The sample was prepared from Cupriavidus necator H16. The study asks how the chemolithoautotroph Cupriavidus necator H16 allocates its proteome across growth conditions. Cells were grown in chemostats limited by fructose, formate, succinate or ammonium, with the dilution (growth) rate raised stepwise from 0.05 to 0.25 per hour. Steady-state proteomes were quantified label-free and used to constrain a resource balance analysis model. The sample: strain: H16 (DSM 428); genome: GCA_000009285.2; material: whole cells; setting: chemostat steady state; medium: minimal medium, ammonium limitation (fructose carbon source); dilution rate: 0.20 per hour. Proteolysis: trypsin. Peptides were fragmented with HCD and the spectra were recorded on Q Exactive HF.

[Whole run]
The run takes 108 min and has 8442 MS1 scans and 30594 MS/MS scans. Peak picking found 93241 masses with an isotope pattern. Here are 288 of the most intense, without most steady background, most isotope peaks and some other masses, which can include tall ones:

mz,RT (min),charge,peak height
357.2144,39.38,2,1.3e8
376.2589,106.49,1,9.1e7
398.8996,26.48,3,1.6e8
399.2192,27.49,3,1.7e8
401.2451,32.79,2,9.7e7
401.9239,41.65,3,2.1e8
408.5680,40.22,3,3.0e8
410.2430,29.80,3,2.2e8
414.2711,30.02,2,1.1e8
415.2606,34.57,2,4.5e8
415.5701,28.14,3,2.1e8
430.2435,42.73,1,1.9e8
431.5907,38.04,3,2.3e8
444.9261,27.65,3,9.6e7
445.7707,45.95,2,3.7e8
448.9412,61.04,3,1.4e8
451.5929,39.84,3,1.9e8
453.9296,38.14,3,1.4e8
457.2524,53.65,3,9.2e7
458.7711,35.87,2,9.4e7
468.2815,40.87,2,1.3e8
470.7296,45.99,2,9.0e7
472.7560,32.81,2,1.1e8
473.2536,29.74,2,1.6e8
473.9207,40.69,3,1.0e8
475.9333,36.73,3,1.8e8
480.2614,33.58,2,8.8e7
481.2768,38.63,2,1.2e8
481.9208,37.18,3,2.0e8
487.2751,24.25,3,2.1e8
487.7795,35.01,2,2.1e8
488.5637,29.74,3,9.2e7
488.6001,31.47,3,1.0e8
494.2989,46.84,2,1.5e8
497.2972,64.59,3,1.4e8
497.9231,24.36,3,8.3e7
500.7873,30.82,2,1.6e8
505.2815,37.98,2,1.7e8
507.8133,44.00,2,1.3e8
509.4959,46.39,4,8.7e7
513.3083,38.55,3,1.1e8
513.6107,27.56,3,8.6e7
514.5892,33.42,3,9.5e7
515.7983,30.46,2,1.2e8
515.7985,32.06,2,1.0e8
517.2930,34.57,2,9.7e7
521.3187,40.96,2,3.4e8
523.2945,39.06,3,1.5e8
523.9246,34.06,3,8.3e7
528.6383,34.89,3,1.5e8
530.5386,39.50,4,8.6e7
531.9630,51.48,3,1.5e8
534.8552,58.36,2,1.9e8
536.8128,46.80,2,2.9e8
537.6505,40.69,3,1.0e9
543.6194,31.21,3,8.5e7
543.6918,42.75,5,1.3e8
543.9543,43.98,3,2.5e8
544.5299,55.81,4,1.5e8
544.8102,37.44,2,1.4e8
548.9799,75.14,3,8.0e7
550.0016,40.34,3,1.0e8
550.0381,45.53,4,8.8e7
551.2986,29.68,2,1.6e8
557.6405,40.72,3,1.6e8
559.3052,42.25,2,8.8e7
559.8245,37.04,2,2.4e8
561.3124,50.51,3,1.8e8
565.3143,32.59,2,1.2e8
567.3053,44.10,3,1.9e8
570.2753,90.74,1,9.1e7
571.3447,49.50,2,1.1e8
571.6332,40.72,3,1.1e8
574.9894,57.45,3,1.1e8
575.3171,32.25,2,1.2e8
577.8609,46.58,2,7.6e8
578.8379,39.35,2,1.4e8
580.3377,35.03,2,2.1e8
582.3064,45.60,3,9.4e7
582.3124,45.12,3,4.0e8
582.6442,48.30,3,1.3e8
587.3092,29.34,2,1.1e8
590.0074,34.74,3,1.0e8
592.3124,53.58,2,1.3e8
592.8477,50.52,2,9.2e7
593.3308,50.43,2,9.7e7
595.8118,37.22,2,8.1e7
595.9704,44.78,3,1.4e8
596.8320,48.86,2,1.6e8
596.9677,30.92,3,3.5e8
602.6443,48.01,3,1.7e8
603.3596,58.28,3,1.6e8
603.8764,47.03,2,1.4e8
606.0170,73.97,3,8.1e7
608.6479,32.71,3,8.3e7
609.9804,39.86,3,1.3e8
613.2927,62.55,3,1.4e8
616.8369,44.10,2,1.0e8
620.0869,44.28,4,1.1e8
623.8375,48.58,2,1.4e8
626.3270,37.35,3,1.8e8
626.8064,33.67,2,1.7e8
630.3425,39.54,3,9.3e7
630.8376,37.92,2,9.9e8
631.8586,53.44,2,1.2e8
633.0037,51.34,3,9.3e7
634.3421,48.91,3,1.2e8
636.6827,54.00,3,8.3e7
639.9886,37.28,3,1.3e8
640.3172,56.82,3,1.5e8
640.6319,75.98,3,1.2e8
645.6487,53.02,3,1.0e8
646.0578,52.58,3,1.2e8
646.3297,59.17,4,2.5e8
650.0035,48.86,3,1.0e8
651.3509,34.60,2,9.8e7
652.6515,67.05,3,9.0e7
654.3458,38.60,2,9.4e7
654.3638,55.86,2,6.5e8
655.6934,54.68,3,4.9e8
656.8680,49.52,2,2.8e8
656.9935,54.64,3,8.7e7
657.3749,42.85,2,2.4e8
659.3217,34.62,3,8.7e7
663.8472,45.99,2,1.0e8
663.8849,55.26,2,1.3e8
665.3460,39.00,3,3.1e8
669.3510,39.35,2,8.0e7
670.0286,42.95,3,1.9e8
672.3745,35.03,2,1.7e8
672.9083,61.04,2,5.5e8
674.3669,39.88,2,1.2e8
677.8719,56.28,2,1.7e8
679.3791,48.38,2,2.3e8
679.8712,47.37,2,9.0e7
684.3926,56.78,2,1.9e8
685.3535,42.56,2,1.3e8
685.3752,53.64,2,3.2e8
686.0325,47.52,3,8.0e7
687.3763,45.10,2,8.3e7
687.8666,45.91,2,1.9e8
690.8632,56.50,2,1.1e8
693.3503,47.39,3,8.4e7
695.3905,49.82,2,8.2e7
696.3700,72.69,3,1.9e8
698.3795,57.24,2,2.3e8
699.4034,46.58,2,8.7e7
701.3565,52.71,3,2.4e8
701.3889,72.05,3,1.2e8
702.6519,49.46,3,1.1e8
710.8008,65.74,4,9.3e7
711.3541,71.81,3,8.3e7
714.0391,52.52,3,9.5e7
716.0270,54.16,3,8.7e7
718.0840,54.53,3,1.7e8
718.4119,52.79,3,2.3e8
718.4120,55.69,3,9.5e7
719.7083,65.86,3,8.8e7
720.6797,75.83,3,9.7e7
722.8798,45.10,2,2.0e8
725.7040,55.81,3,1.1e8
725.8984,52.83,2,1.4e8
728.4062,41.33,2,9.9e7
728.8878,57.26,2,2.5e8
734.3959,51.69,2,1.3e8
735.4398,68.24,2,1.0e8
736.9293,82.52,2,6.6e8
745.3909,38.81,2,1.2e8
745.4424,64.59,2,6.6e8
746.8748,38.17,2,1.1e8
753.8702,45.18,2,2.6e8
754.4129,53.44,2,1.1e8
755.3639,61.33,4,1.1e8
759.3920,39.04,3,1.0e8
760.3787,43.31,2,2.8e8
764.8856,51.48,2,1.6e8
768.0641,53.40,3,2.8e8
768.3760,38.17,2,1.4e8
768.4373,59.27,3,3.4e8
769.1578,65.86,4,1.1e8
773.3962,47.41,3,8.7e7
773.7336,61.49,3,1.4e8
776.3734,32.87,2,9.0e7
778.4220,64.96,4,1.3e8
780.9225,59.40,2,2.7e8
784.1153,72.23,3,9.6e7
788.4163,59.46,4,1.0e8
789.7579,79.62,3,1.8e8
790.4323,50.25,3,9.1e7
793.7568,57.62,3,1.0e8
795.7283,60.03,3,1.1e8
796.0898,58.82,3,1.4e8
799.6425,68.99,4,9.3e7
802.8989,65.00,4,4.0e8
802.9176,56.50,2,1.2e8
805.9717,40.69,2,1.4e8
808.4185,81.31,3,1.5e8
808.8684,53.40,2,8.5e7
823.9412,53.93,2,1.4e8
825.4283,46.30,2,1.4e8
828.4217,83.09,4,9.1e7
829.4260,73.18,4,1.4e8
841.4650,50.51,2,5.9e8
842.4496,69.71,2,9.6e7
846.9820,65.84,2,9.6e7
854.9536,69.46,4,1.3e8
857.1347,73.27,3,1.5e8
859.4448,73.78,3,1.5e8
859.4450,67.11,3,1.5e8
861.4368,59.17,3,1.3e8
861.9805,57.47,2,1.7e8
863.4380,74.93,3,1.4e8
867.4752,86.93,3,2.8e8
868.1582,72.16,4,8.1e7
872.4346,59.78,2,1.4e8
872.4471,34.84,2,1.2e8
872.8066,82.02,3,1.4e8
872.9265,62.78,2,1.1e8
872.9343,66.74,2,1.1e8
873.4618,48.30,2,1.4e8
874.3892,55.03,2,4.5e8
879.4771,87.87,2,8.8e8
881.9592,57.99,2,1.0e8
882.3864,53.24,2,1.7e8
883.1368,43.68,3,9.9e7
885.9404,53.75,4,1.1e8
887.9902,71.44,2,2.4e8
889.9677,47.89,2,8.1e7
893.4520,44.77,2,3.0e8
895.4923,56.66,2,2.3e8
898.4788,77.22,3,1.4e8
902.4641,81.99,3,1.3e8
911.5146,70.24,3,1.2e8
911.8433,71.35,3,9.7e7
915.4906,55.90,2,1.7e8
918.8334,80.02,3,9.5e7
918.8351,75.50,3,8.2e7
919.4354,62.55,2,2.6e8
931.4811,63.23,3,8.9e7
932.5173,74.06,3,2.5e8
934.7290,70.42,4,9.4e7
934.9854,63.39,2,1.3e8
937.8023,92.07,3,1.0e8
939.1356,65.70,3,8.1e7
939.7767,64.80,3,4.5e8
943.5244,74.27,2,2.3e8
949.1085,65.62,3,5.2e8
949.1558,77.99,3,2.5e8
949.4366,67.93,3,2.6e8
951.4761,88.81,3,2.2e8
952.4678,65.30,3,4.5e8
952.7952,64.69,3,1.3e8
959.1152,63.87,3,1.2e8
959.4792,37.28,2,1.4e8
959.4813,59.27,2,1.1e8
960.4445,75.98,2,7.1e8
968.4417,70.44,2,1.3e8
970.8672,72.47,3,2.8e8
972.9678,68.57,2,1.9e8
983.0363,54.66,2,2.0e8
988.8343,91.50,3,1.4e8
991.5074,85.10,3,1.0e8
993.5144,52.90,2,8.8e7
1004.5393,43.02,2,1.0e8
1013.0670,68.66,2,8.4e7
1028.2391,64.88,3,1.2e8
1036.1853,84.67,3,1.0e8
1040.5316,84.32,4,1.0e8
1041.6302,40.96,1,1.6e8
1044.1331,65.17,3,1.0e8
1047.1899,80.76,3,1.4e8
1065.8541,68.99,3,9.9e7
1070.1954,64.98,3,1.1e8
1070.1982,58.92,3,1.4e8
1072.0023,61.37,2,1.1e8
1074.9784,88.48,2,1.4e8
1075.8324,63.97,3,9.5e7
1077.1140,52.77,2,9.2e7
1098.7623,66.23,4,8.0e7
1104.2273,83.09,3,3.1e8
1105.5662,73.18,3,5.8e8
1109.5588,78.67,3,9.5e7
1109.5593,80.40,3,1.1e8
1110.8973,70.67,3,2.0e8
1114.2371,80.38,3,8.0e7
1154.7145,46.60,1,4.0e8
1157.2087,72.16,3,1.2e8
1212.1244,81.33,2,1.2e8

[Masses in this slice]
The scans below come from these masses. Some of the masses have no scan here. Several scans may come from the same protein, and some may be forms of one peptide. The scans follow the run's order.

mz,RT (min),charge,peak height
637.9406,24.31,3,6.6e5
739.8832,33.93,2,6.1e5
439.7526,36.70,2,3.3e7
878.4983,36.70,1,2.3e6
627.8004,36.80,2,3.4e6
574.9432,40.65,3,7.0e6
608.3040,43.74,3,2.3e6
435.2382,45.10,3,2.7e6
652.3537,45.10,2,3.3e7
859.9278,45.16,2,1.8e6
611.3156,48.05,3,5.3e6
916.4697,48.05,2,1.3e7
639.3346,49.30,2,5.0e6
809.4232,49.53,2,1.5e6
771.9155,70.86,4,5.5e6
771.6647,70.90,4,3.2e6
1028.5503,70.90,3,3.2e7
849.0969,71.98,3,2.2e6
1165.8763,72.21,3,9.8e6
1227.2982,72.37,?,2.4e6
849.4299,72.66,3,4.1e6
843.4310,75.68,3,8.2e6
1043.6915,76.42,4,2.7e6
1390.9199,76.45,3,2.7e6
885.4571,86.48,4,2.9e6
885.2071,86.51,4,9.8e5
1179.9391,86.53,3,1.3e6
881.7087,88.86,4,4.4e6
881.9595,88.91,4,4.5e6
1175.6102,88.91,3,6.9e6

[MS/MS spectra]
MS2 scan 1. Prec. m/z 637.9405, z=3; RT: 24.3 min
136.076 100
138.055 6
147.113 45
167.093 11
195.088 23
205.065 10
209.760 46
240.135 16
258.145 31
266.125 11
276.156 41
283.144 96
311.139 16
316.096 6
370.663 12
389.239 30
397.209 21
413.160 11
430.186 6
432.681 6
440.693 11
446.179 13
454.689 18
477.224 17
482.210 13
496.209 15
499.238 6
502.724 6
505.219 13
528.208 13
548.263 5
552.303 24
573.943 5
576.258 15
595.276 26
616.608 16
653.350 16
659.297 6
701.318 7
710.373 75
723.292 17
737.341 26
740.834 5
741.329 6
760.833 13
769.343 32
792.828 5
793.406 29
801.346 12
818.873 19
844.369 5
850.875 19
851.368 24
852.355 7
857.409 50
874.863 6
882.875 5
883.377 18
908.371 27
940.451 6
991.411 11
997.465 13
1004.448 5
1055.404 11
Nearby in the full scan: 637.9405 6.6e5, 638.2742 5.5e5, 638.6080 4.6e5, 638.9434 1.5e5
Sequences that fit: {"FYGHAM(+15.99)QGMM(+31.99)GTYLEK": "tentative", "FYGHAM(+15.99)QGM(+31.99)MGTYLEK": "tentative"}
Peaks accounted for (best match):
136.076  imm(Y)
147.113  y1
167.093  int GH-CO
195.088  int GH
258.145  y2-H2O
266.125  int GHA
276.156  y2
283.144  a2
311.139  b2
389.239  y3
413.160  int GHAM(+15.99)
446.179  b8-NH3^2
454.689  b8^2
477.224  a4
502.724  y8^2
505.219  b4
548.263  a5
552.303  y4
576.258  b5
616.608  precursor-CH4SO^3
653.350  y5
659.297  b6-CH4SO
710.373  y6
723.292  b6
769.343  y14-CH4SO^2
792.828  y14-NH3^2
801.346  y14^2
844.369  b8-CH4SO
850.875  y15-CH4SO^2
882.875  y15^2
908.371  b8
1004.448  y8

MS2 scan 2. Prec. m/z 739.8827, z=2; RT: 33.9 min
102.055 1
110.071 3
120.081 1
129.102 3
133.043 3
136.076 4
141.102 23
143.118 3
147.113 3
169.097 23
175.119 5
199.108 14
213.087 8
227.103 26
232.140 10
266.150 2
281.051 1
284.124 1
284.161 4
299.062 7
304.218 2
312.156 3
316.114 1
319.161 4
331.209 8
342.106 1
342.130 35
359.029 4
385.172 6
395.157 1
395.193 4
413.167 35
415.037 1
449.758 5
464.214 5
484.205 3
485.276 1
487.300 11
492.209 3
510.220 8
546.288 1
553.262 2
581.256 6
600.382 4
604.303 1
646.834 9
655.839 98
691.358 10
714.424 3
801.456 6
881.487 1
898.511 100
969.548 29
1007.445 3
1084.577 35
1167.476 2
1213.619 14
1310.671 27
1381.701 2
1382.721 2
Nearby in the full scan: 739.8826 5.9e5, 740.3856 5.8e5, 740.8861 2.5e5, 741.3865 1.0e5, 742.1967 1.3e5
Sequences that fit: {"PAPEDAPSNLGVVGR": "confident"}
Peaks accounted for:
102.055  imm(E)
141.102  a2
169.097  b2
175.119  y1
199.108  int PE-CO
227.103  int PE
232.140  y2
266.150  b3
284.124  int DAP
316.114  int EDA
331.209  y3
342.130  int PED
395.193  b4
413.167  int APED
449.758  y9^2
485.276  y10^2
487.300  y5
492.209  b5-H2O
510.220  b5
553.262  a6
581.256  b6
600.382  y6
646.834  y13-H2O^2
655.839  y13^2
691.358  y14^2
714.424  y7
801.456  y8
881.487  y9-NH3
898.511  y9
969.548  y10
1084.577  y11
1213.619  y12
1310.671  y13
1381.701  y14

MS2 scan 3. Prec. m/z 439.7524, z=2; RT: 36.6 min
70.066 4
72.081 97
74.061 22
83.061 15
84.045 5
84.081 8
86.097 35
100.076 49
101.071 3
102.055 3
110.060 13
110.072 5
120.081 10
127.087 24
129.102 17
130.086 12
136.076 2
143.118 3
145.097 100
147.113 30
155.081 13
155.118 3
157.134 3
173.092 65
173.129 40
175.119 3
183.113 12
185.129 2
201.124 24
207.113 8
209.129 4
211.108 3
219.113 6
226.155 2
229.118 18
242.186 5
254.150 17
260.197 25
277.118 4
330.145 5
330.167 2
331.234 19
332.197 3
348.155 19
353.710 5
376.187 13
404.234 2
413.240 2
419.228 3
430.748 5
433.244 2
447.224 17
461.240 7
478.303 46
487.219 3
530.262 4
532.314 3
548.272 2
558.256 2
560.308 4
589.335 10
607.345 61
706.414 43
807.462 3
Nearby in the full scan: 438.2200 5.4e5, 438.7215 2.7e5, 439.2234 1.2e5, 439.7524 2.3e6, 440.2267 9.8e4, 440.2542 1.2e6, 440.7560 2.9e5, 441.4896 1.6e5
Sequences that fit: {"ATVEFALK": "confident"}
Peaks accounted for:
72.081  imm(V)
74.061  imm(T)
84.045  imm(E-H2O)
84.081  imm(K-NH3)
86.097  imm(L/I)
102.055  imm(E)
120.081  imm(F)
129.102  y1-H2O
130.086  y1-NH3
145.097  a2
147.113  y1
155.081  b2-H2O
157.134  int AL-CO
173.092  b2
173.129  int TV-CO
183.113  int TV-H2O
185.129  int AL
201.124  int TV
211.108  int VE-H2O
219.113  int FA
229.118  int VE
242.186  y2-H2O
254.150  b3-H2O
260.197  y2
277.118  int EF
330.145  int EFA-H2O
330.167  int TVE
331.234  y3
332.197  int FAL
348.155  int EFA
353.710  y6^2
376.187  int VEF
404.234  y7^2
430.748  precursor-H2O^2
447.224  int VEFA
461.240  int EFAL
478.303  y4
530.262  b5-H2O
548.272  b5
589.335  y5-H2O
607.345  y5
706.414  y6
807.462  y7

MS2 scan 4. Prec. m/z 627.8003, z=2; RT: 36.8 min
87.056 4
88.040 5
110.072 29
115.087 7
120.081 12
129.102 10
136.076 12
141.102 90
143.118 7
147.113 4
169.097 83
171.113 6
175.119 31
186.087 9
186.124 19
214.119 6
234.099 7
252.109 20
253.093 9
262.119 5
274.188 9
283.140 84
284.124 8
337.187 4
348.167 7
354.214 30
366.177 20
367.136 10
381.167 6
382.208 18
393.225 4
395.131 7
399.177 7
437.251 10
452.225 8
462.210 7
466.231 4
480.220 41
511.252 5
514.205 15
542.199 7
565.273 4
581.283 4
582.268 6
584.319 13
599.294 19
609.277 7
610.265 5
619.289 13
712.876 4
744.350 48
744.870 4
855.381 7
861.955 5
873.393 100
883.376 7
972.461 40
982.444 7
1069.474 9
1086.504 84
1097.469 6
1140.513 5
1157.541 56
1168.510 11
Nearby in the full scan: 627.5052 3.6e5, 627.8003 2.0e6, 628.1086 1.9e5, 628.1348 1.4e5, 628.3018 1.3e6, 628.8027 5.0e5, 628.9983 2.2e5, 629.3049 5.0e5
Sequences that fit: {"PANVEC(+57.02)FYVR": "confident"}
Peaks accounted for:
87.056  imm(N)
120.081  imm(F)
136.076  imm(Y)
141.102  a2
169.097  b2
175.119  y1
186.087  int AN
186.124  int NV-CO
214.119  int NV
274.188  y2
283.140  b3
354.214  a4
382.208  b4
437.251  y3
511.252  b5
584.319  y4
619.289  precursor-NH3^2
744.350  y5
855.381  y6-H2O
873.393  y6
972.461  y7
1069.474  y8-NH3
1086.504  y8
1140.513  y9-NH3
1157.541  y9

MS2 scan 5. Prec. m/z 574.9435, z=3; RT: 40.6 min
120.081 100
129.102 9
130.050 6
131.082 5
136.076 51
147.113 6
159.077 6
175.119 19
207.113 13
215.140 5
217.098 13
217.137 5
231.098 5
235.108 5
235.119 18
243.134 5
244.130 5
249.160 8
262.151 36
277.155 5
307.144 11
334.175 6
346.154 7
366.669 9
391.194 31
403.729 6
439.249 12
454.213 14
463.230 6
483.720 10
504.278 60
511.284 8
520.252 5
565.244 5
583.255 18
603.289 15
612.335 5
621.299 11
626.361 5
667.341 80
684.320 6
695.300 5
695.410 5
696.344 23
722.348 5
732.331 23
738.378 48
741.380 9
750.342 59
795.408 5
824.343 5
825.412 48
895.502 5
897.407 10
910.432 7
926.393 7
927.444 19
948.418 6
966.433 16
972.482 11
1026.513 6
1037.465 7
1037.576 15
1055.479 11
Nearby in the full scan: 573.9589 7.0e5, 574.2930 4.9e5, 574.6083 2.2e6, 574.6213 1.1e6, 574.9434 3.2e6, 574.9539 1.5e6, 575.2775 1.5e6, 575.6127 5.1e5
Sequences that fit: {"HPEVGTEFSAYLESR with an M+1 precursor": "confident"}
Peaks accounted for:
120.081  imm(F)
131.082  int GT-CO
136.076  imm(Y)
159.077  int GT
175.119  y1
207.113  int FS-CO
215.140  int LE-CO
217.098  int FS-H2O
231.098  int TE
235.108  int FS
235.119  b2
243.134  int LE
244.130  y4-NH3^2
249.160  int YL-CO
262.151  y2
277.155  int YL
334.175  y5^2
346.154  b3-H2O
366.669  b7-H2O^2
391.194  y3
463.230  b4
483.720  b9-H2O^2
504.278  y4
520.252  b5
603.289  b6-H2O
621.299  b6
667.341  y5
722.348  a7
732.331  b7-H2O
738.378  y6
750.342  b7
825.412  y7
897.407  b8
966.433  b9-H2O
972.482  y8
1037.465  b10-H2O
1055.479  b10

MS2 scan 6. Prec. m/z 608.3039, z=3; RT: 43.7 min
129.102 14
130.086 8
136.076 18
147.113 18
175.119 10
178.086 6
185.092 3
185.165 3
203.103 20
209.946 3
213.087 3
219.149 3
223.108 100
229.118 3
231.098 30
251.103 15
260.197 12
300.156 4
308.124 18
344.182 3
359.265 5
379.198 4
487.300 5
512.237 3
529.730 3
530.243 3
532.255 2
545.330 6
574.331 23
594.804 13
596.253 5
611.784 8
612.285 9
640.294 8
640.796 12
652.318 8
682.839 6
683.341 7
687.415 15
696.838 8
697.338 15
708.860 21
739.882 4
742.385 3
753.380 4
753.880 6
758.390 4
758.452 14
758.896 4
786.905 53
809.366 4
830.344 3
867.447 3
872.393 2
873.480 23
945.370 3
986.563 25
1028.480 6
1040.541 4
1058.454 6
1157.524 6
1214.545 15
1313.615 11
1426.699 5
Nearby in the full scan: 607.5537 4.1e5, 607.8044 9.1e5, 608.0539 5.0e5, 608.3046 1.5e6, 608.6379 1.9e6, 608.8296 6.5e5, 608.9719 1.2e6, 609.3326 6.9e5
Sequences that fit: {"SYGVIDGREWDADVIK": "confident"}
Peaks accounted for:
129.102  y1-H2O
130.086  y1-NH3
136.076  imm(Y)
147.113  y1
223.108  a2
229.118  int ID
251.103  b2
260.197  y2
308.124  b3
359.265  y3
545.330  y5
594.804  y10^2
652.318  y11^2
708.860  y12^2
758.390  y13^2
758.896  y13^2 iso1
786.905  y14^2

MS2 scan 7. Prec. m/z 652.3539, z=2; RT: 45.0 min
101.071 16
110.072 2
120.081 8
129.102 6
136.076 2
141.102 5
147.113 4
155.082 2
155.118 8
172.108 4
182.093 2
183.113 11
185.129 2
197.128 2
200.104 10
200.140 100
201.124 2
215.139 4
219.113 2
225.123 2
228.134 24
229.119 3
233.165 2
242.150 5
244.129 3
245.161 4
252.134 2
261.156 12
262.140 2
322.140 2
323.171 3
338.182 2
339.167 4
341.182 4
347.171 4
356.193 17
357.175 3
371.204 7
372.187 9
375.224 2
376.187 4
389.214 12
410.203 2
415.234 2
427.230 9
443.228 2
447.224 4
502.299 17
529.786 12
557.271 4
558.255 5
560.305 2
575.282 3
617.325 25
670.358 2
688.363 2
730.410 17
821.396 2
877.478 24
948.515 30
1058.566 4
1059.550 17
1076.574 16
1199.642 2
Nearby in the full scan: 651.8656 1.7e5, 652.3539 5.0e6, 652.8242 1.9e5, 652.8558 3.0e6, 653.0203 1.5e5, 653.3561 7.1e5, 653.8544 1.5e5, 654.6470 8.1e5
Sequences that fit: {"NIQAFIDIQNK": "confident"}
Peaks accounted for:
101.071  imm(Q)
120.081  imm(F)
129.102  y1-H2O
147.113  y1
172.108  int QA-CO
200.104  int QA
200.140  a2
201.124  int ID-CO
219.113  int AF
228.134  b2
229.119  int ID
242.150  int IQ
244.129  y2-NH3
261.156  y2
338.182  b3-H2O
339.167  b3-NH3
347.171  int QAF
356.193  b3
357.175  int DIQ
371.204  y3-H2O
372.187  y3-NH3
376.187  int FID
389.214  y3
410.203  b4-NH3
427.230  b4
447.224  int AFID
502.299  y4
529.786  y9-H2O^2
557.271  b5-NH3
617.325  y5
670.358  b6-NH3
730.410  y6
877.478  y7
948.515  y8
1058.566  y9-H2O
1059.550  y9-NH3
1076.574  y9

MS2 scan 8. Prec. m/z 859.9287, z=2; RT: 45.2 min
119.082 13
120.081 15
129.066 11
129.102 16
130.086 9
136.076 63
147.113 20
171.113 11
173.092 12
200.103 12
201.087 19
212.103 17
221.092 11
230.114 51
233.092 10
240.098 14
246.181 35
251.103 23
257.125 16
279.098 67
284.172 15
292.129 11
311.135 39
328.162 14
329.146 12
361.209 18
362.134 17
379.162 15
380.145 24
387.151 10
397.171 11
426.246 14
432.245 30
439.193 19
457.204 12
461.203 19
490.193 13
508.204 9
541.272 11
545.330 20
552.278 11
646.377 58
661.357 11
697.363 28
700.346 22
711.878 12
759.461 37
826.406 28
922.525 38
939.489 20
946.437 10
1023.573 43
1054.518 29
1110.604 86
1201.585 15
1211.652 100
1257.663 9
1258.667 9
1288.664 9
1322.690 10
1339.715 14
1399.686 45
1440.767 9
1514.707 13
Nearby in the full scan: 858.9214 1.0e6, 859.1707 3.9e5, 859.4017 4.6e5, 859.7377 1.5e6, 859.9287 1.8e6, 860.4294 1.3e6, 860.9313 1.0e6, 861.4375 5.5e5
Sequences that fit: {"YDTQTSTYITLADVK": "confident"}
Peaks accounted for:
129.102  y1-H2O
130.086  y1-NH3
136.076  imm(Y)
147.113  y1
212.103  int TQ-H2O
230.114  int TQ
246.181  y2
251.103  a2
279.098  b2
361.209  y3
362.134  b3-H2O
380.145  b3
432.245  y4
490.193  b4-H2O
508.204  b4
545.330  y5
646.377  y6
661.357  y12-H2O^2
711.878  y13-H2O^2
759.461  y7
922.525  y8
1023.573  y9
1110.604  y10
1211.652  y11
1322.690  y12-NH3
1339.715  y12
1440.767  y13

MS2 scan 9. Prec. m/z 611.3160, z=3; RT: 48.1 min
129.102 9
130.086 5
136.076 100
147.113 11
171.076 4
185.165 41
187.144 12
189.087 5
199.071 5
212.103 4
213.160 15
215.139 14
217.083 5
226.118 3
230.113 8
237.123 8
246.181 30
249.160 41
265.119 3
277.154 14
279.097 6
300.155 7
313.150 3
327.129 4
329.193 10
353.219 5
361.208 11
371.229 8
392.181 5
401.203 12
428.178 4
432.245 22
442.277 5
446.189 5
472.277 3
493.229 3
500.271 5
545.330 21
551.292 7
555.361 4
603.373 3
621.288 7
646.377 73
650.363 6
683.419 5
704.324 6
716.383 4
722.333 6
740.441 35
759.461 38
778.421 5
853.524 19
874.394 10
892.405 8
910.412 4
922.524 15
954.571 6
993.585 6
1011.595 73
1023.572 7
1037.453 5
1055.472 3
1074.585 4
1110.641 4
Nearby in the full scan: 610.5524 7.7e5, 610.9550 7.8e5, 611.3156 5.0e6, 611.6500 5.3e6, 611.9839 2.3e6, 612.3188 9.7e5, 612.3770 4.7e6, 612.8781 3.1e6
Against scan 8, the neutral mass is about 113.08 Da heavier. The peaks in common include scan 8's y2, y3, y4, y5, y6, y7, y8 and y9. Shifted by that mass: that scan's b2 to 392.181 (b3 here), b3 to 493.229 (b4 here), b4 to 621.288 (b5 here).
Sequences that fit: {"LYDTQTSTYITLADVK": "confident"}
Peaks accounted for:
129.102  y1-H2O
130.086  y1-NH3
136.076  imm(Y)
147.113  y1
171.076  int TS-H2O
187.144  int IT-CO
189.087  int TS
199.071  int DT-H2O
212.103  int TQ-H2O
215.139  int IT
217.083  int DT
230.113  int TQ
237.123  int TY-CO
246.181  y2
249.160  a2
265.119  int TY
277.154  b2
279.097  int YD
300.155  int LAD
361.208  y3
371.229  y7-H2O^2
392.181  b3
401.203  int TLAD
432.245  y4
446.189  int DTQT
493.229  b4
545.330  y5
621.288  b5
646.377  y6
704.324  b6-H2O
722.333  b6
759.461  y7
892.405  b8-H2O
910.412  b8
922.524  y8
1023.572  y9
1055.472  b9-H2O

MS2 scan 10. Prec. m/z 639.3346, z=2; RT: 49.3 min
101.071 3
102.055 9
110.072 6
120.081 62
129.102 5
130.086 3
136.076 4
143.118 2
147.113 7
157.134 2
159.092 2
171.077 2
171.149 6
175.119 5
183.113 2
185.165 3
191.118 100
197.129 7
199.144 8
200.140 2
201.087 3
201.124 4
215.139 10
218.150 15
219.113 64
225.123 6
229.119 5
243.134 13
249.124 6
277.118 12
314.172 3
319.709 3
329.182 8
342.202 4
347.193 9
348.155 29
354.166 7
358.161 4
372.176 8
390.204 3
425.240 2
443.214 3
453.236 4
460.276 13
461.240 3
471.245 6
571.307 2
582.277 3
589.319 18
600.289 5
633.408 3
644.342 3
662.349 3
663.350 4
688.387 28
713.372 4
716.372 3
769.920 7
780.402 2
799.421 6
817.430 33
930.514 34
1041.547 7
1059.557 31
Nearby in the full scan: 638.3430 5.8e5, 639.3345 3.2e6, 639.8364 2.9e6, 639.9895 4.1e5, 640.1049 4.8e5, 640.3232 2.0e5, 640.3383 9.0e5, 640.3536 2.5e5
Sequences that fit: {"AFELEVELEAK": "confident"}
Peaks accounted for:
102.055  imm(E)
120.081  imm(F)
129.102  y1-H2O
130.086  y1-NH3
147.113  y1
191.118  a2
200.140  y2-H2O
201.087  int EA
201.124  y2-NH3
215.139  int EL-CO
218.150  y2
219.113  b2
225.123  int EL-H2O
229.119  int EV
243.134  int EL
249.124  int FE-CO
277.118  int FE
314.172  int LEA
329.182  y3-H2O
342.202  int LEV
347.193  y3
348.155  b3
354.166  int ELE-H2O
358.161  int EVE
372.176  int ELE
390.204  int FEL
443.214  int ELEA
460.276  y4
461.240  b4
471.245  int ELEV
571.307  y5-H2O
589.319  y5
688.387  y6
799.421  y7-H2O
817.430  y7
930.514  y8
1041.547  y9-H2O
1059.557  y9

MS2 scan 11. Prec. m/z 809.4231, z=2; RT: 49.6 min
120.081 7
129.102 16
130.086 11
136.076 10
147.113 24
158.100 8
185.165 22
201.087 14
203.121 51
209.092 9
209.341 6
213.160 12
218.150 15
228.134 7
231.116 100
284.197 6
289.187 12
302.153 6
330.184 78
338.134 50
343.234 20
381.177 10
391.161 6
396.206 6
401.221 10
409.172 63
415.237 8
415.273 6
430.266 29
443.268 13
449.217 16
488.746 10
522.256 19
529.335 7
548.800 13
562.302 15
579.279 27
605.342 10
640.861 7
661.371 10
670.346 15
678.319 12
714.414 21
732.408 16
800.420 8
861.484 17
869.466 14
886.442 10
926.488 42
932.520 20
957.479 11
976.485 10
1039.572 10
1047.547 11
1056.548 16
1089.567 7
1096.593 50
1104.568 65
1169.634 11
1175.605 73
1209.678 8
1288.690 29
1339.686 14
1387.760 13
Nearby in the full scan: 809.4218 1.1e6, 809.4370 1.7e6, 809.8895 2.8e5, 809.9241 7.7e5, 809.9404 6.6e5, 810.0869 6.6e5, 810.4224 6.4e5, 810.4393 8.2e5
Sequences that fit: {"(-17.03)-QPEALGLGHAVLC(+57.02)AAK": "confident"}
Peaks accounted for:
129.102  y1-H2O
130.086  y1-NH3
147.113  y1
209.092  b2
218.150  y2
228.134  int GLG
284.197  int LGL
289.187  y3
338.134  b3
381.177  a4
391.161  b4-H2O
409.172  b4
449.217  y4
522.256  b5
548.800  y11^2
562.302  y5
579.279  b6
605.342  y12^2
640.861  y13^2
661.371  y6
732.408  y7
800.420  precursor-H2O^2
869.466  y8
886.442  b9
926.488  y9
957.479  b10
1039.572  y10
1056.548  b11
1096.593  y11
1169.634  b12
1209.678  y12
Probably co-isolated: MVVIAGDAFGQVSPVK, charge 2, m/z 809.44; its peaks: b2 231.116, b3 330.184, y3 343.234, y4 430.266, b4 443.268, y5 529.335, y7 714.414, y8 861.484, y9 932.520, y10 1047.547, y11 1104.568, y12 1175.605, y13 1288.690, y14 1387.760

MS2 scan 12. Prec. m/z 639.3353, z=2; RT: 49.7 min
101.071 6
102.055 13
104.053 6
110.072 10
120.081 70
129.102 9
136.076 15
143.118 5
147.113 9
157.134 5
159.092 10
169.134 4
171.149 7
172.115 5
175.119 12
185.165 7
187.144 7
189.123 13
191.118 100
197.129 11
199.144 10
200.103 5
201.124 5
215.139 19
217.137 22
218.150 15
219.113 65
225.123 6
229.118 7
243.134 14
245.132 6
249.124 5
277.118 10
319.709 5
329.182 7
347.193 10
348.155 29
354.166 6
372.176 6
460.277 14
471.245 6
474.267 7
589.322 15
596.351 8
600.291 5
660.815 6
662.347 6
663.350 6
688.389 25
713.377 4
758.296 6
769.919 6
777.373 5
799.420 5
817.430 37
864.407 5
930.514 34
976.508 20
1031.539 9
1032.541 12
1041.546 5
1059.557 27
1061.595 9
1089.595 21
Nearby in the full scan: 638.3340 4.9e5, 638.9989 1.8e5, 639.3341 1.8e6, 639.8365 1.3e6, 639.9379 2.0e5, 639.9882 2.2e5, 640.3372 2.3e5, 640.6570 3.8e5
Same precursor as scan 10 and at about the same time. The peaks in common include that scan's y2, y3, y4, y5, y6, y7, y8 and y9.
Sequences that fit: {"AFELEVELEAK": "confident"}
Peaks accounted for:
102.055  imm(E)
120.081  imm(F)
129.102  y1-H2O
147.113  y1
191.118  a2
201.124  y2-NH3
215.139  int EL-CO
218.150  y2
219.113  b2
225.123  int EL-H2O
229.118  int EV
243.134  int EL
249.124  int FE-CO
277.118  int FE
329.182  y3-H2O
347.193  y3
348.155  b3
354.166  int ELE-H2O
372.176  int ELE
460.277  y4
471.245  int ELEV
589.322  y5
688.389  y6
799.420  y7-H2O
817.430  y7
930.514  y8
1041.546  y9-H2O
1059.557  y9

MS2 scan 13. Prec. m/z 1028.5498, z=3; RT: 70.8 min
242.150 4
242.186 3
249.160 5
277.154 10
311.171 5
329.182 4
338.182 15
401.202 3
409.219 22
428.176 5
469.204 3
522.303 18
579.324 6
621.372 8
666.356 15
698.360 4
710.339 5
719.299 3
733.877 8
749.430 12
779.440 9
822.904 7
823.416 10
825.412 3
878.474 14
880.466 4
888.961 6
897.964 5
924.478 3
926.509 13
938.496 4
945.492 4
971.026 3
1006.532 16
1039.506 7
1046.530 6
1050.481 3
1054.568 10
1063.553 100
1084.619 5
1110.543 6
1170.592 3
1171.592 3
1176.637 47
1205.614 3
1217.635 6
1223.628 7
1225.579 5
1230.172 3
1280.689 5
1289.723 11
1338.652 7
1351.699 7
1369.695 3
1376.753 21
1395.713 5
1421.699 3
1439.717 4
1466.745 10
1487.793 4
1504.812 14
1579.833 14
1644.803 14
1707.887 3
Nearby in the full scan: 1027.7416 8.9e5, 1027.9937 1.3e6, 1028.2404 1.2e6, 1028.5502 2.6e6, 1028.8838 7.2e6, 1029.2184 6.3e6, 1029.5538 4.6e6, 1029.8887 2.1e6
Sequences that fit: {"DLKPGAGGELQLTDAIQSLLGQEQVLAYR": "confident"}
Peaks accounted for:
242.150  int LQ
242.186  int LK
311.171  b7-H2O^2
329.182  int IQS
338.182  y2
401.202  int LTDA
409.219  y3
469.204  int PGAGGE
522.303  y4
621.372  y5
698.360  b14^2
733.877  b15^2
749.430  y6
825.412  b9
878.474  y7
888.961  b18-H2O^2
897.964  b18^2
938.496  b10
1006.532  y8
1046.530  y9-NH3
1063.553  y9
1176.637  y10
1223.628  b24-NH3^2
1280.689  b13
1289.723  y11
1376.753  y12
1395.713  b14
1466.745  b15
1487.793  y13-NH3
1504.812  y13
1579.833  b16
1707.887  b17
Probably co-isolated: YLLPDVETM(+15.99)FLTPSDQYQFISGTFVR, charge 3, m/z 1028.51; its peaks: b2 277.154, y5 579.324, y6 666.356, y7 779.440, y8 926.509, y9 1054.568, y10 1217.635, b10 1225.579, b12 1439.717, y14 1644.803

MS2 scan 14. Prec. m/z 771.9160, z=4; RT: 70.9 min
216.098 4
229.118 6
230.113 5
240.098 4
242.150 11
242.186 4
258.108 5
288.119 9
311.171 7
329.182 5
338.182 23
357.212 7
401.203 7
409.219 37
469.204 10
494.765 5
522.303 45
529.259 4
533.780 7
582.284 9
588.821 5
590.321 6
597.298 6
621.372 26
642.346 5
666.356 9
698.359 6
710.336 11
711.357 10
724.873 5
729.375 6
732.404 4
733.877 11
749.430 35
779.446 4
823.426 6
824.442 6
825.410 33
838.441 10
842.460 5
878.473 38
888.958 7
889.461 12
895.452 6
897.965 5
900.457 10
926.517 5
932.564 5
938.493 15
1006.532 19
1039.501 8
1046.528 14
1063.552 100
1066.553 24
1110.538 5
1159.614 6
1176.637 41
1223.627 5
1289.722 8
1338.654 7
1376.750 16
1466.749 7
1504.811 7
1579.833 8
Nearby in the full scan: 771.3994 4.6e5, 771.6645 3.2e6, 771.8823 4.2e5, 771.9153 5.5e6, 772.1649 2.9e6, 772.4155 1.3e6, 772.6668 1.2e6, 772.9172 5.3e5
Sequences that fit: {"DLKPGAGGELQLTDAIQSLLGQEQVLAYR with an M+1 precursor": "confident"}
Peaks accounted for:
216.098  int QS
229.118  b2
230.113  int QE-CO
240.098  int QE-H2O
242.150  int LQ
242.186  int LK
258.108  int QE
288.119  int TDA
311.171  b7-H2O^2
329.182  int IQS
338.182  y2
357.212  b3
401.203  int LTDA
409.219  y3
469.204  int PGAGGE
494.765  y8-H2O^2
522.303  y4
533.780  b11^2
588.821  y10^2
590.321  b12^2
621.372  y5
698.359  b14^2
724.873  b15-H2O^2
732.404  y6-NH3
733.877  b15^2
749.430  y6
825.410  b9
878.473  y7
888.958  b18-H2O^2
889.461  b18-H2O^2 iso1
897.965  b18^2
938.493  b10
1006.532  y8
1046.528  y9-NH3
1063.552  y9
1066.553  b11
1159.614  y10-NH3
1176.637  y10
1223.627  b24-NH3^2
1289.722  y11
1376.750  y12
1466.749  b15
1504.811  y13
1579.833  b16

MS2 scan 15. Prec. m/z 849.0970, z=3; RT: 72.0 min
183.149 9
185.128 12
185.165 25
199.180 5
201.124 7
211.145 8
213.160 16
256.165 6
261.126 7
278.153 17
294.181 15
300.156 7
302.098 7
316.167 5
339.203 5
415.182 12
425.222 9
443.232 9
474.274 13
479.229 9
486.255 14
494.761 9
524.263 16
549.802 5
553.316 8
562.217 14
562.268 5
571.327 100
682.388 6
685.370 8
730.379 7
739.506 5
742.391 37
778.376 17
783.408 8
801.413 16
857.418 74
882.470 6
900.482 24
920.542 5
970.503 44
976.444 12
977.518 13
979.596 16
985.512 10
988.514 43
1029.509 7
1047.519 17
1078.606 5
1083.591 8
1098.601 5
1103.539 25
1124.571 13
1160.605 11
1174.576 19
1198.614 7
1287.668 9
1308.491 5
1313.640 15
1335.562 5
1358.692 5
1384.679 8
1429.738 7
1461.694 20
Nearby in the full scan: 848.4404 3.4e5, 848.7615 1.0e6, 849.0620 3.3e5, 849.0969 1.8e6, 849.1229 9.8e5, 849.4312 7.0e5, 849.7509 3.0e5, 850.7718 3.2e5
Sequences that fit: {"LVGDTPFAVM(+15.99)LADDLIDGNPPVMK with an M+1 precursor": "confident"}
Peaks accounted for:
185.128  int LA
185.165  a2
213.160  b2
261.126  y2-NH3
278.153  y2
294.181  int PPV
300.156  int LAD
302.098  int ADD
316.167  int PFA
415.182  int LADD
425.222  int PPVM
474.274  y4
486.255  b5
562.268  int PFAVM(+15.99)
571.327  y5
685.370  y6
730.379  b7
742.391  y7
783.408  b8-H2O
801.413  b8
857.418  y8
882.470  b9-H2O
900.482  b9
970.503  y9
1029.509  b10-H2O
1047.519  b10
1083.591  y10
1160.605  b11
1198.614  y11
1313.640  y12
1384.679  y13
1461.694  b14

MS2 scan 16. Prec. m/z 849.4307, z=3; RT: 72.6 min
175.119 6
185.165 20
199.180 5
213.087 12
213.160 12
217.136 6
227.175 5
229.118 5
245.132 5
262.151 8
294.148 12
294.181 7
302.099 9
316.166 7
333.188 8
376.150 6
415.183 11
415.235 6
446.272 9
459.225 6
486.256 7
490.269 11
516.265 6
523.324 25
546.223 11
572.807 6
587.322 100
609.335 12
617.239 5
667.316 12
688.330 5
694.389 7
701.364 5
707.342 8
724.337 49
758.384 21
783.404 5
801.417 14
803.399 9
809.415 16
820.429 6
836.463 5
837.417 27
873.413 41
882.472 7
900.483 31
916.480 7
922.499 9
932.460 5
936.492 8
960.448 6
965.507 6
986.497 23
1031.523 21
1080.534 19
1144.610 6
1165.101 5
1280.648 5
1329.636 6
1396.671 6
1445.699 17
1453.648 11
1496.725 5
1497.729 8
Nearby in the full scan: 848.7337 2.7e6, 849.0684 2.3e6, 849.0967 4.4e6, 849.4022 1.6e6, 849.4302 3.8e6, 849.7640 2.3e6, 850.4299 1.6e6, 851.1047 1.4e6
Sequences that fit: {"LVGDTPFAVMLADDLIDGNPPVM(+15.99)K with an M+2 precursor": "confident"}
Peaks accounted for:
185.165  a2
199.180  int LI-CO
213.160  b2
217.136  int ML-CO
227.175  int LI
229.118  int DL
245.132  int ML
294.148  y2
294.181  int PPV
302.099  int ADD
316.166  int PFA
415.183  int LADD
415.235  int PFAV
486.256  b5
490.269  y4
523.324  y5-CH4SO
587.322  y5
694.389  y7-CH4SO
701.364  y6
758.384  y7
783.404  b8-H2O
801.417  b8
809.415  y8-CH4SO
873.413  y8
882.472  b9-H2O
900.483  b9
922.499  y9-CH4SO
986.497  y9
1031.523  b10
1080.534  y20^2
1144.610  b11
1329.636  y12
1445.699  b14
1496.725  y14-NH3
1497.729  y14-NH3 iso1

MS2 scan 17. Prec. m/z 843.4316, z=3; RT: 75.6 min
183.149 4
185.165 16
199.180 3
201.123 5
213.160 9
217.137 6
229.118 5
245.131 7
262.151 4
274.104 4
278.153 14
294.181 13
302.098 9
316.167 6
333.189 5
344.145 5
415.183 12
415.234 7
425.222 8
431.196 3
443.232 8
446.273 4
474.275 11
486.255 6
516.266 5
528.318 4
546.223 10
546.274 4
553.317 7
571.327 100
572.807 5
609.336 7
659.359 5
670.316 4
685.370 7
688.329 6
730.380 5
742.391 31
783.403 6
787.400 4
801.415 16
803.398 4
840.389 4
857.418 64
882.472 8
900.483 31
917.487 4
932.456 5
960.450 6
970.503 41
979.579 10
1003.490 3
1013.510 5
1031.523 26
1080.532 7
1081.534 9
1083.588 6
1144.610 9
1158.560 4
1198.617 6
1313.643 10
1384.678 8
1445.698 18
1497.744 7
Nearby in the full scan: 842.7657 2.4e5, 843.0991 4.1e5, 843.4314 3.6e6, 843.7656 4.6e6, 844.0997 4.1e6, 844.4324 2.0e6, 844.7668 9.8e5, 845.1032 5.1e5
Sequences that fit: {"LVGDTPFAVMLADDLIDGNPPVMK": "confident"}
Peaks accounted for:
185.165  a2
201.123  int DL-CO
213.160  b2
217.137  int ML-CO
229.118  int DL
245.131  int ML
274.104  int GDT
278.153  y2
294.181  int PPV
302.098  int ADD
316.167  int PFA
344.145  int DDL
415.183  int LADD
415.234  int PFAV
425.222  int PPVM
431.196  int MLAD
474.275  y4
486.255  b5
546.274  int PFAVM
571.327  y5
659.359  int PFAVML
685.370  y6
730.380  b7
742.391  y7
783.403  b8-H2O
801.415  b8
840.389  y8-NH3
857.418  y8
882.472  b9-H2O
900.483  b9
970.503  y9
1013.510  b10-H2O
1031.523  b10
1083.588  y10
1144.610  b11
1158.560  y22^2
1198.617  y11
1313.643  y12
1384.678  y13
1445.698  b14

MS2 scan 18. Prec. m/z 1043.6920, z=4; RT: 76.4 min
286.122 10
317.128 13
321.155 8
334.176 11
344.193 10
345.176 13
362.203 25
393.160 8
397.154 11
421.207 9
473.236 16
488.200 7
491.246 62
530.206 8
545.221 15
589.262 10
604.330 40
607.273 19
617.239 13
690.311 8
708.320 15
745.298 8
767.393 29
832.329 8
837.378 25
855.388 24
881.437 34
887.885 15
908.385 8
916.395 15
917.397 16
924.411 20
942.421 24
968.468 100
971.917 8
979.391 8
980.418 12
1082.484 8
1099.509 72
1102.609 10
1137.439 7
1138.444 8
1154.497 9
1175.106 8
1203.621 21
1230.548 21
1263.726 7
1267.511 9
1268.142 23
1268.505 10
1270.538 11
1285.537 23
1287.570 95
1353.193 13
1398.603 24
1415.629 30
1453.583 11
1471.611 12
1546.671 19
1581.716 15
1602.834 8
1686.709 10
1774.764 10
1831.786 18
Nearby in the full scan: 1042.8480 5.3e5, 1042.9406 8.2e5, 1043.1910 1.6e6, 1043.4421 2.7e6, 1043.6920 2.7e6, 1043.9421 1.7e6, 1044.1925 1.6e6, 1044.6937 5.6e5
Sequences that fit: {"GLYSGETFSPDMWSQFMNMQGPMMQGMMSNYIEQSK with an M+3 precursor": "confident"}
Peaks accounted for:
286.122  int GPM
317.128  int MQG
334.176  b3
344.193  y3-H2O
345.176  y3-NH3
362.203  y3
393.160  int FMN
421.207  b4
473.236  y4-H2O
488.200  int PMMQ
491.246  y4
530.206  int PDMW
545.221  int PMMQG
589.262  b6-H2O
604.330  y5
607.273  b6
617.239  int PDMWS
690.311  b7-H2O
708.320  b7
745.298  int PDMWSQ
767.393  y6
837.378  b8-H2O
855.388  b8
881.437  y7
887.885  y15^2
916.395  y16^2
924.411  b9-H2O
942.421  b9
968.468  y8
971.917  y17-NH3^2
980.418  y17^2
1082.484  y9-NH3
1099.509  y9
1154.497  b11
1230.548  y10
1270.538  y11-NH3
1285.537  b12
1287.570  y11
1398.603  y12-NH3
1415.629  y12
1471.611  b13
1546.671  y13
1686.709  b15
1774.764  y15
1831.786  y16

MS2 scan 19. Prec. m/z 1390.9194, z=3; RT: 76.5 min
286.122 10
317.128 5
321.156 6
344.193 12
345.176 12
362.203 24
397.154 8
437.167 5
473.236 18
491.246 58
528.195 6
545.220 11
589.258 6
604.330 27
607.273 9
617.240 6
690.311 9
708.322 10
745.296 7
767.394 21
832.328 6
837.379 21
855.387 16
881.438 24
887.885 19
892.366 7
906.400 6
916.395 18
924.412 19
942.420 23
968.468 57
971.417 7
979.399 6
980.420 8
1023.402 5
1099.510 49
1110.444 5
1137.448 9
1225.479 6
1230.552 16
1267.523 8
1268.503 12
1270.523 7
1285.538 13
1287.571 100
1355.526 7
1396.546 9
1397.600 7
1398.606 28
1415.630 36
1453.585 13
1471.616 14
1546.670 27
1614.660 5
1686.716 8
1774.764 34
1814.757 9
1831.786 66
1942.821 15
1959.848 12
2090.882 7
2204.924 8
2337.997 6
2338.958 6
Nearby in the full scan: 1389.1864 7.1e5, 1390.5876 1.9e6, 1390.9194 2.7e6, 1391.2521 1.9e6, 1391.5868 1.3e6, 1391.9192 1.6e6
Sequences that fit: {"GLYSGETFSPDMWSQFMNMQGPMMQGMMSNYIEQSK with an M+2 precursor": "confident"}
Peaks accounted for:
286.122  int GPM
317.128  int MQG
344.193  y3-H2O
345.176  y3-NH3
362.203  y3
437.167  int YSGE
473.236  y4-H2O
491.246  y4
545.220  int PMMQG
589.258  b6-H2O
604.330  y5
607.273  b6
617.240  int PDMWS
690.311  b7-H2O
708.322  b7
745.296  int PDMWSQ
767.394  y6
837.379  b8-H2O
855.387  b8
881.438  y7
887.885  y15^2
916.395  y16^2
924.412  b9-H2O
942.420  b9
968.468  y8
971.417  y17-H2O^2
980.420  y17^2
1099.510  y9
1230.552  y10
1267.523  b12-H2O
1285.538  b12
1287.571  y11
1398.606  y12-NH3
1415.630  y12
1471.616  b13
1546.670  y13
1686.716  b15
1774.764  y15
1814.757  y16-NH3
1831.786  y16
1942.821  y17-NH3
1959.848  y17
2090.882  y18
2204.924  y19

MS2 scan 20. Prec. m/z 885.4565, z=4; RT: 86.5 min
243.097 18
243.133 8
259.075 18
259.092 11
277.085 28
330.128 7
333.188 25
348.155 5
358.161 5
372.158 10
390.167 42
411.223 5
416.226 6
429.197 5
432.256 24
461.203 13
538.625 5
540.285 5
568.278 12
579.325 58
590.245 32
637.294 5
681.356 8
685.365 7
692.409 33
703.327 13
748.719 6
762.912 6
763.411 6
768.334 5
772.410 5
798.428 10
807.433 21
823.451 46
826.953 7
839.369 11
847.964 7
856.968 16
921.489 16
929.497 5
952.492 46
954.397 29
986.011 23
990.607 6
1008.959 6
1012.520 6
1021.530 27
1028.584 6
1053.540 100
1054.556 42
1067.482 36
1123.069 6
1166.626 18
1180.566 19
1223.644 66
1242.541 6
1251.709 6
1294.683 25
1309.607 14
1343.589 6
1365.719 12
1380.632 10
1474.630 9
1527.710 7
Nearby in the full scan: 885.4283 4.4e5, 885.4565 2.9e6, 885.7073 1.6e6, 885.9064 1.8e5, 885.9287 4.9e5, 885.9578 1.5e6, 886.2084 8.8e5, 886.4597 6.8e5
Sequences that fit: {"EM(+15.99)LPVVDKPLIQYAVEEAMAAGITEMIFVTGR with an M+1 precursor": "confident"}
Peaks accounted for:
259.075  b2-H2O
259.092  int EE
277.085  b2
330.128  int EEA
333.188  y3
358.161  int VEE
372.158  b3-H2O
390.167  b3
411.223  int PVVD
429.197  int AVEE
432.256  y4
568.278  b5-H2O
579.325  y5
685.365  b6
692.409  y6
762.912  b13-H2O^2
763.411  b13-H2O^2 iso1
798.428  b14-H2O^2
807.433  b14^2
823.451  y7
847.964  b15-H2O^2
856.968  b15^2
921.489  b16^2
952.492  y8
986.011  b17^2
1012.520  b18-H2O^2
1021.530  b18^2
1053.540  y9
1166.626  y10
1223.644  y11
1251.709  b11
1294.683  y12
1365.719  y13

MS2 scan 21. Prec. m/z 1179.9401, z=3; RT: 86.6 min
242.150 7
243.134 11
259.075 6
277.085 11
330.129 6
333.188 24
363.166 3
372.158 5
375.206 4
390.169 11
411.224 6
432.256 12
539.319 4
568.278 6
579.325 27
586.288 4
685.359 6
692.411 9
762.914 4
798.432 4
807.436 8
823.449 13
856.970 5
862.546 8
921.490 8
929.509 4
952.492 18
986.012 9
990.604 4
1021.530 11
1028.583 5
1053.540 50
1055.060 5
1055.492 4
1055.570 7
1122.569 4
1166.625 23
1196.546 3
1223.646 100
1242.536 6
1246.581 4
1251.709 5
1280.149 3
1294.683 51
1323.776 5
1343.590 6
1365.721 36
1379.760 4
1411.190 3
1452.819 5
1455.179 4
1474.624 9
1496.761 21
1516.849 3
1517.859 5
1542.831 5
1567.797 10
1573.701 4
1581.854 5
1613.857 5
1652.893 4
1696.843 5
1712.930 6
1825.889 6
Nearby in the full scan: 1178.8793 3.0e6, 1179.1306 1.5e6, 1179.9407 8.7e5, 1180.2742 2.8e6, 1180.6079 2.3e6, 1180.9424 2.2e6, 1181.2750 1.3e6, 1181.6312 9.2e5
Sequences that fit: {"EM(+15.99)LPVVDKPLIQYAVEEAMAAGITEMIFVTGR": "confident"}
Peaks accounted for:
242.150  int IQ
259.075  b2-H2O
277.085  b2
330.129  int EEA
333.188  y3
363.166  int QYA
372.158  b3-H2O
390.169  b3
411.224  int PVVD
432.256  y4
539.319  int PVVDK
568.278  b5-H2O
579.325  y5
586.288  b5
685.359  b6
692.411  y6
762.914  b13-H2O^2
798.432  b14-H2O^2
807.436  b14^2
823.449  y7
856.970  b15^2
921.490  b16^2
952.492  y8
986.012  b17^2
1021.530  b18^2
1053.540  y9
1122.569  b20^2
1166.625  y10
1223.646  y11
1251.709  b11
1294.683  y12
1365.721  y13
1379.760  b12
1496.761  y14
1542.831  b13
1567.797  y15
1613.857  b14
1696.843  y16
1712.930  b15
1825.889  y17

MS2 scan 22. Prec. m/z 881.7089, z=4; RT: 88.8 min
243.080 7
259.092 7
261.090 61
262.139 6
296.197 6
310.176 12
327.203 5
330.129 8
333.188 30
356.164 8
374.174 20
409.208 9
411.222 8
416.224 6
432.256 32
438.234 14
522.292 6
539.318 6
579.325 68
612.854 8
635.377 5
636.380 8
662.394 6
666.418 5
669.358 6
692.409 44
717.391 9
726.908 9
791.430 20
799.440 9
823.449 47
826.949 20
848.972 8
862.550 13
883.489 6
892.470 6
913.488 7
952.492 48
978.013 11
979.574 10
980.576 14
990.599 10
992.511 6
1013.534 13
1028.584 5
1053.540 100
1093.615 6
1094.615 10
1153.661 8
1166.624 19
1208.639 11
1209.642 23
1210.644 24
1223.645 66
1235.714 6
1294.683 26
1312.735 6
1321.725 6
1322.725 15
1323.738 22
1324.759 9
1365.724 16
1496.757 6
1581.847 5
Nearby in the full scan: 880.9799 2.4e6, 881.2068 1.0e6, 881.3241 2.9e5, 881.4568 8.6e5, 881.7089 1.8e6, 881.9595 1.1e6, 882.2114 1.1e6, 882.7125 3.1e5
Sequences that fit: {"EMLPVVDKPLIQYAVEEAMAAGITEMIFVTGR with an M+2 precursor": "confident"}
Peaks accounted for:
243.080  b2-H2O
259.092  int EE
261.090  b2
296.197  int PVV
330.129  int EEA
333.188  y3
356.164  b3-H2O
374.174  b3
411.222  int PVVD
432.256  y4
539.318  int PVVDK
579.325  y5
669.358  b6
692.409  y6
799.440  b14^2
823.449  y7
848.972  b15^2
913.488  b16^2
952.492  y8
978.013  b17^2
992.511  b9-NH3
1013.534  b18^2
1053.540  y9
1166.624  y10
1223.645  y11
1235.714  b11
1294.683  y12
1365.724  y13
1496.757  y14

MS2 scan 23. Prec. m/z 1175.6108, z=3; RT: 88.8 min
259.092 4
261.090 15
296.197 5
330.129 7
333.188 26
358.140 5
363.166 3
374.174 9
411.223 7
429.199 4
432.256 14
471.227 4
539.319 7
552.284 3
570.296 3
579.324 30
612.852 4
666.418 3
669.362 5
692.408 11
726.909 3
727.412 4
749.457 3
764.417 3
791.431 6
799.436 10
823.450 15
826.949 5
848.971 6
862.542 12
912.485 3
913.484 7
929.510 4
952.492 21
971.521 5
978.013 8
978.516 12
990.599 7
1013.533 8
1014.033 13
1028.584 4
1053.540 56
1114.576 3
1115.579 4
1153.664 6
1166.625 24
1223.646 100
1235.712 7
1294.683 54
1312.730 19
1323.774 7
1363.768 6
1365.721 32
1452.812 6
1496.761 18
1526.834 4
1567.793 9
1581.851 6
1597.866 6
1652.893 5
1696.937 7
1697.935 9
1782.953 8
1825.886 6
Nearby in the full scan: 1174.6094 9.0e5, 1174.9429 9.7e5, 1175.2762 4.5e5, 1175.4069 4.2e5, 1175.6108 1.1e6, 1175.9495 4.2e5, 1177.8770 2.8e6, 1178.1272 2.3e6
Sequences that fit: {"EMLPVVDKPLIQYAVEEAMAAGITEMIFVTGR with an M+3 precursor": "confident"}
Peaks accounted for:
259.092  int EE
261.090  b2
296.197  int PVV
330.129  int EEA
333.188  y3
363.166  int QYA
374.174  b3
411.223  int PVVD
429.199  int AVEE
432.256  y4
471.227  b4
539.319  int PVVDK
552.284  b5-H2O
570.296  b5
579.324  y5
669.362  b6
692.408  y6
799.436  b14^2
823.450  y7
848.971  b15^2
912.485  b8
913.484  b16^2
952.492  y8
978.013  b17^2
978.516  b17^2 iso1
1013.533  b18^2
1014.033  b18^2 iso1
1053.540  y9
1114.576  b20^2
1166.625  y10
1223.646  y11
1235.712  b11
1294.683  y12
1363.768  b12
1365.721  y13
1496.761  y14
1526.834  b13
1567.793  y15
1597.866  b14
1696.937  b15
1697.935  b15 iso1
1825.886  y17

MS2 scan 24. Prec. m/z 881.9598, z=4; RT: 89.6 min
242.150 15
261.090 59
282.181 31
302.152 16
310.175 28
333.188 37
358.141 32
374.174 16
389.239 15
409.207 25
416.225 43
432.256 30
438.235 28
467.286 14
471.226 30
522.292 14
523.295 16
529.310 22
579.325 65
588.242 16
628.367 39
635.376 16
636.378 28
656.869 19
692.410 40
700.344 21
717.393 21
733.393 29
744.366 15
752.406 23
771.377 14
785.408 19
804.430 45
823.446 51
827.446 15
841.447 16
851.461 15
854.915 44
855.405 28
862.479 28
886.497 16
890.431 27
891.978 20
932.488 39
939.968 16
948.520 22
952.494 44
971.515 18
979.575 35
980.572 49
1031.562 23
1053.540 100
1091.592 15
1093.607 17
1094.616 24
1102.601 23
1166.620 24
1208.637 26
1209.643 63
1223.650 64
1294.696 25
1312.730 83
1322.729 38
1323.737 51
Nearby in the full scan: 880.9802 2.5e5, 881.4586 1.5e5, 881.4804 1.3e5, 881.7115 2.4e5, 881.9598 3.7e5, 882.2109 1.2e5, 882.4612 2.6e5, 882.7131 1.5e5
Sequences that fit: {"EMLPVVDKPLIQYAVEEAMAAGITEMIFVTGR with an M+3 precursor": "fairly confident"}
Peaks accounted for:
242.150  int AGI
261.090  b2
333.188  y3
374.174  b3
432.256  y4
471.226  b4
579.325  y5
692.410  y6
823.446  y7
952.494  y8
1053.540  y9
1166.620  y10
1223.650  y11
1294.696  y12

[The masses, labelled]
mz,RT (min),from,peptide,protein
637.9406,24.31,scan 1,FYGHAM(+15.99)QGMM(+31.99)GTYLEK (site uncertain),phaR
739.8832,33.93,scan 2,PAPEDAPSNLGVVGR,galU
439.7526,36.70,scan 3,ATVEFALK,galU
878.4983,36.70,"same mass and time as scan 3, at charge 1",ATVEFALK,galU
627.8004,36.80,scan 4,PANVEC(+57.02)FYVR,galU
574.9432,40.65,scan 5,HPEVGTEFSAYLESR with an M+1 precursor,galU
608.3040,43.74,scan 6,SYGVIDGREWDADVIK,galU
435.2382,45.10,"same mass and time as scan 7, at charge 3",NIQAFIDIQNK,phaR
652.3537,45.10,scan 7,NIQAFIDIQNK,phaR
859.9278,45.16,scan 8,YDTQTSTYITLADVK,phaR
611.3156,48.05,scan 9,LYDTQTSTYITLADVK,phaR
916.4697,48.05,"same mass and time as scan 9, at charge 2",LYDTQTSTYITLADVK,phaR
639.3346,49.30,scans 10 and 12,AFELEVELEAK,galU
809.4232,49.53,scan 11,(-17.03)-QPEALGLGHAVLC(+57.02)AAK,galU
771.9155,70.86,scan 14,DLKPGAGGELQLTDAIQSLLGQEQVLAYR with an M+1 precursor,galU
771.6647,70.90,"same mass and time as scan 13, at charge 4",DLKPGAGGELQLTDAIQSLLGQEQVLAYR,galU
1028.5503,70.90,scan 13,DLKPGAGGELQLTDAIQSLLGQEQVLAYR,galU
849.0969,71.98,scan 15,LVGDTPFAVM(+15.99)LADDLIDGNPPVMK with an M+1 precursor,galU
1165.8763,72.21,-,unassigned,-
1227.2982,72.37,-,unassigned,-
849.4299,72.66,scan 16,LVGDTPFAVMLADDLIDGNPPVM(+15.99)K with an M+2 precursor,galU
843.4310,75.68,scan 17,LVGDTPFAVMLADDLIDGNPPVMK,galU
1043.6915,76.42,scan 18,GLYSGETFSPDMWSQFMNMQGPMMQGMMSNYIEQSK with an M+3 precursor,phaR
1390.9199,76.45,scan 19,GLYSGETFSPDMWSQFMNMQGPMMQGMMSNYIEQSK with an M+2 precursor,phaR
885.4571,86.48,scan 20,EM(+15.99)LPVVDKPLIQYAVEEAMAAGITEMIFVTGR with an M+1 precursor,galU
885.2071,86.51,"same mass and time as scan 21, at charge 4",EM(+15.99)LPVVDKPLIQYAVEEAMAAGITEMIFVTGR,galU
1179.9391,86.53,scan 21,EM(+15.99)LPVVDKPLIQYAVEEAMAAGITEMIFVTGR,galU
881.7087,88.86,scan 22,EMLPVVDKPLIQYAVEEAMAAGITEMIFVTGR with an M+2 precursor,galU
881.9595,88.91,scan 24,EMLPVVDKPLIQYAVEEAMAAGITEMIFVTGR with an M+3 precursor,galU
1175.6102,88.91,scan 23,EMLPVVDKPLIQYAVEEAMAAGITEMIFVTGR with an M+3 precursor,galU

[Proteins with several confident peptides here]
- Scans 1, 7, 8, 9, 18 and 19: 5 peptides of Polyhydroxyalkanoate synthesis repressor PhaR (phaR, Q0KBP6). These scans cover residues 20-35, 86-112 and 119-154 of its 183 residues.
- Scans 2, 3, 4, 5, 6, 10, 11, 12, 13, 14, 15, 16, 17, 20, 21, 22, 23 and 24: 10 peptides of UTP--glucose-1-phosphate uridylyltransferase (galU, Q0K840). These scans cover residues 29-60, 72-82, 96-145, 171-186, 194-208, 221-249 and 266-288 of its 296 residues.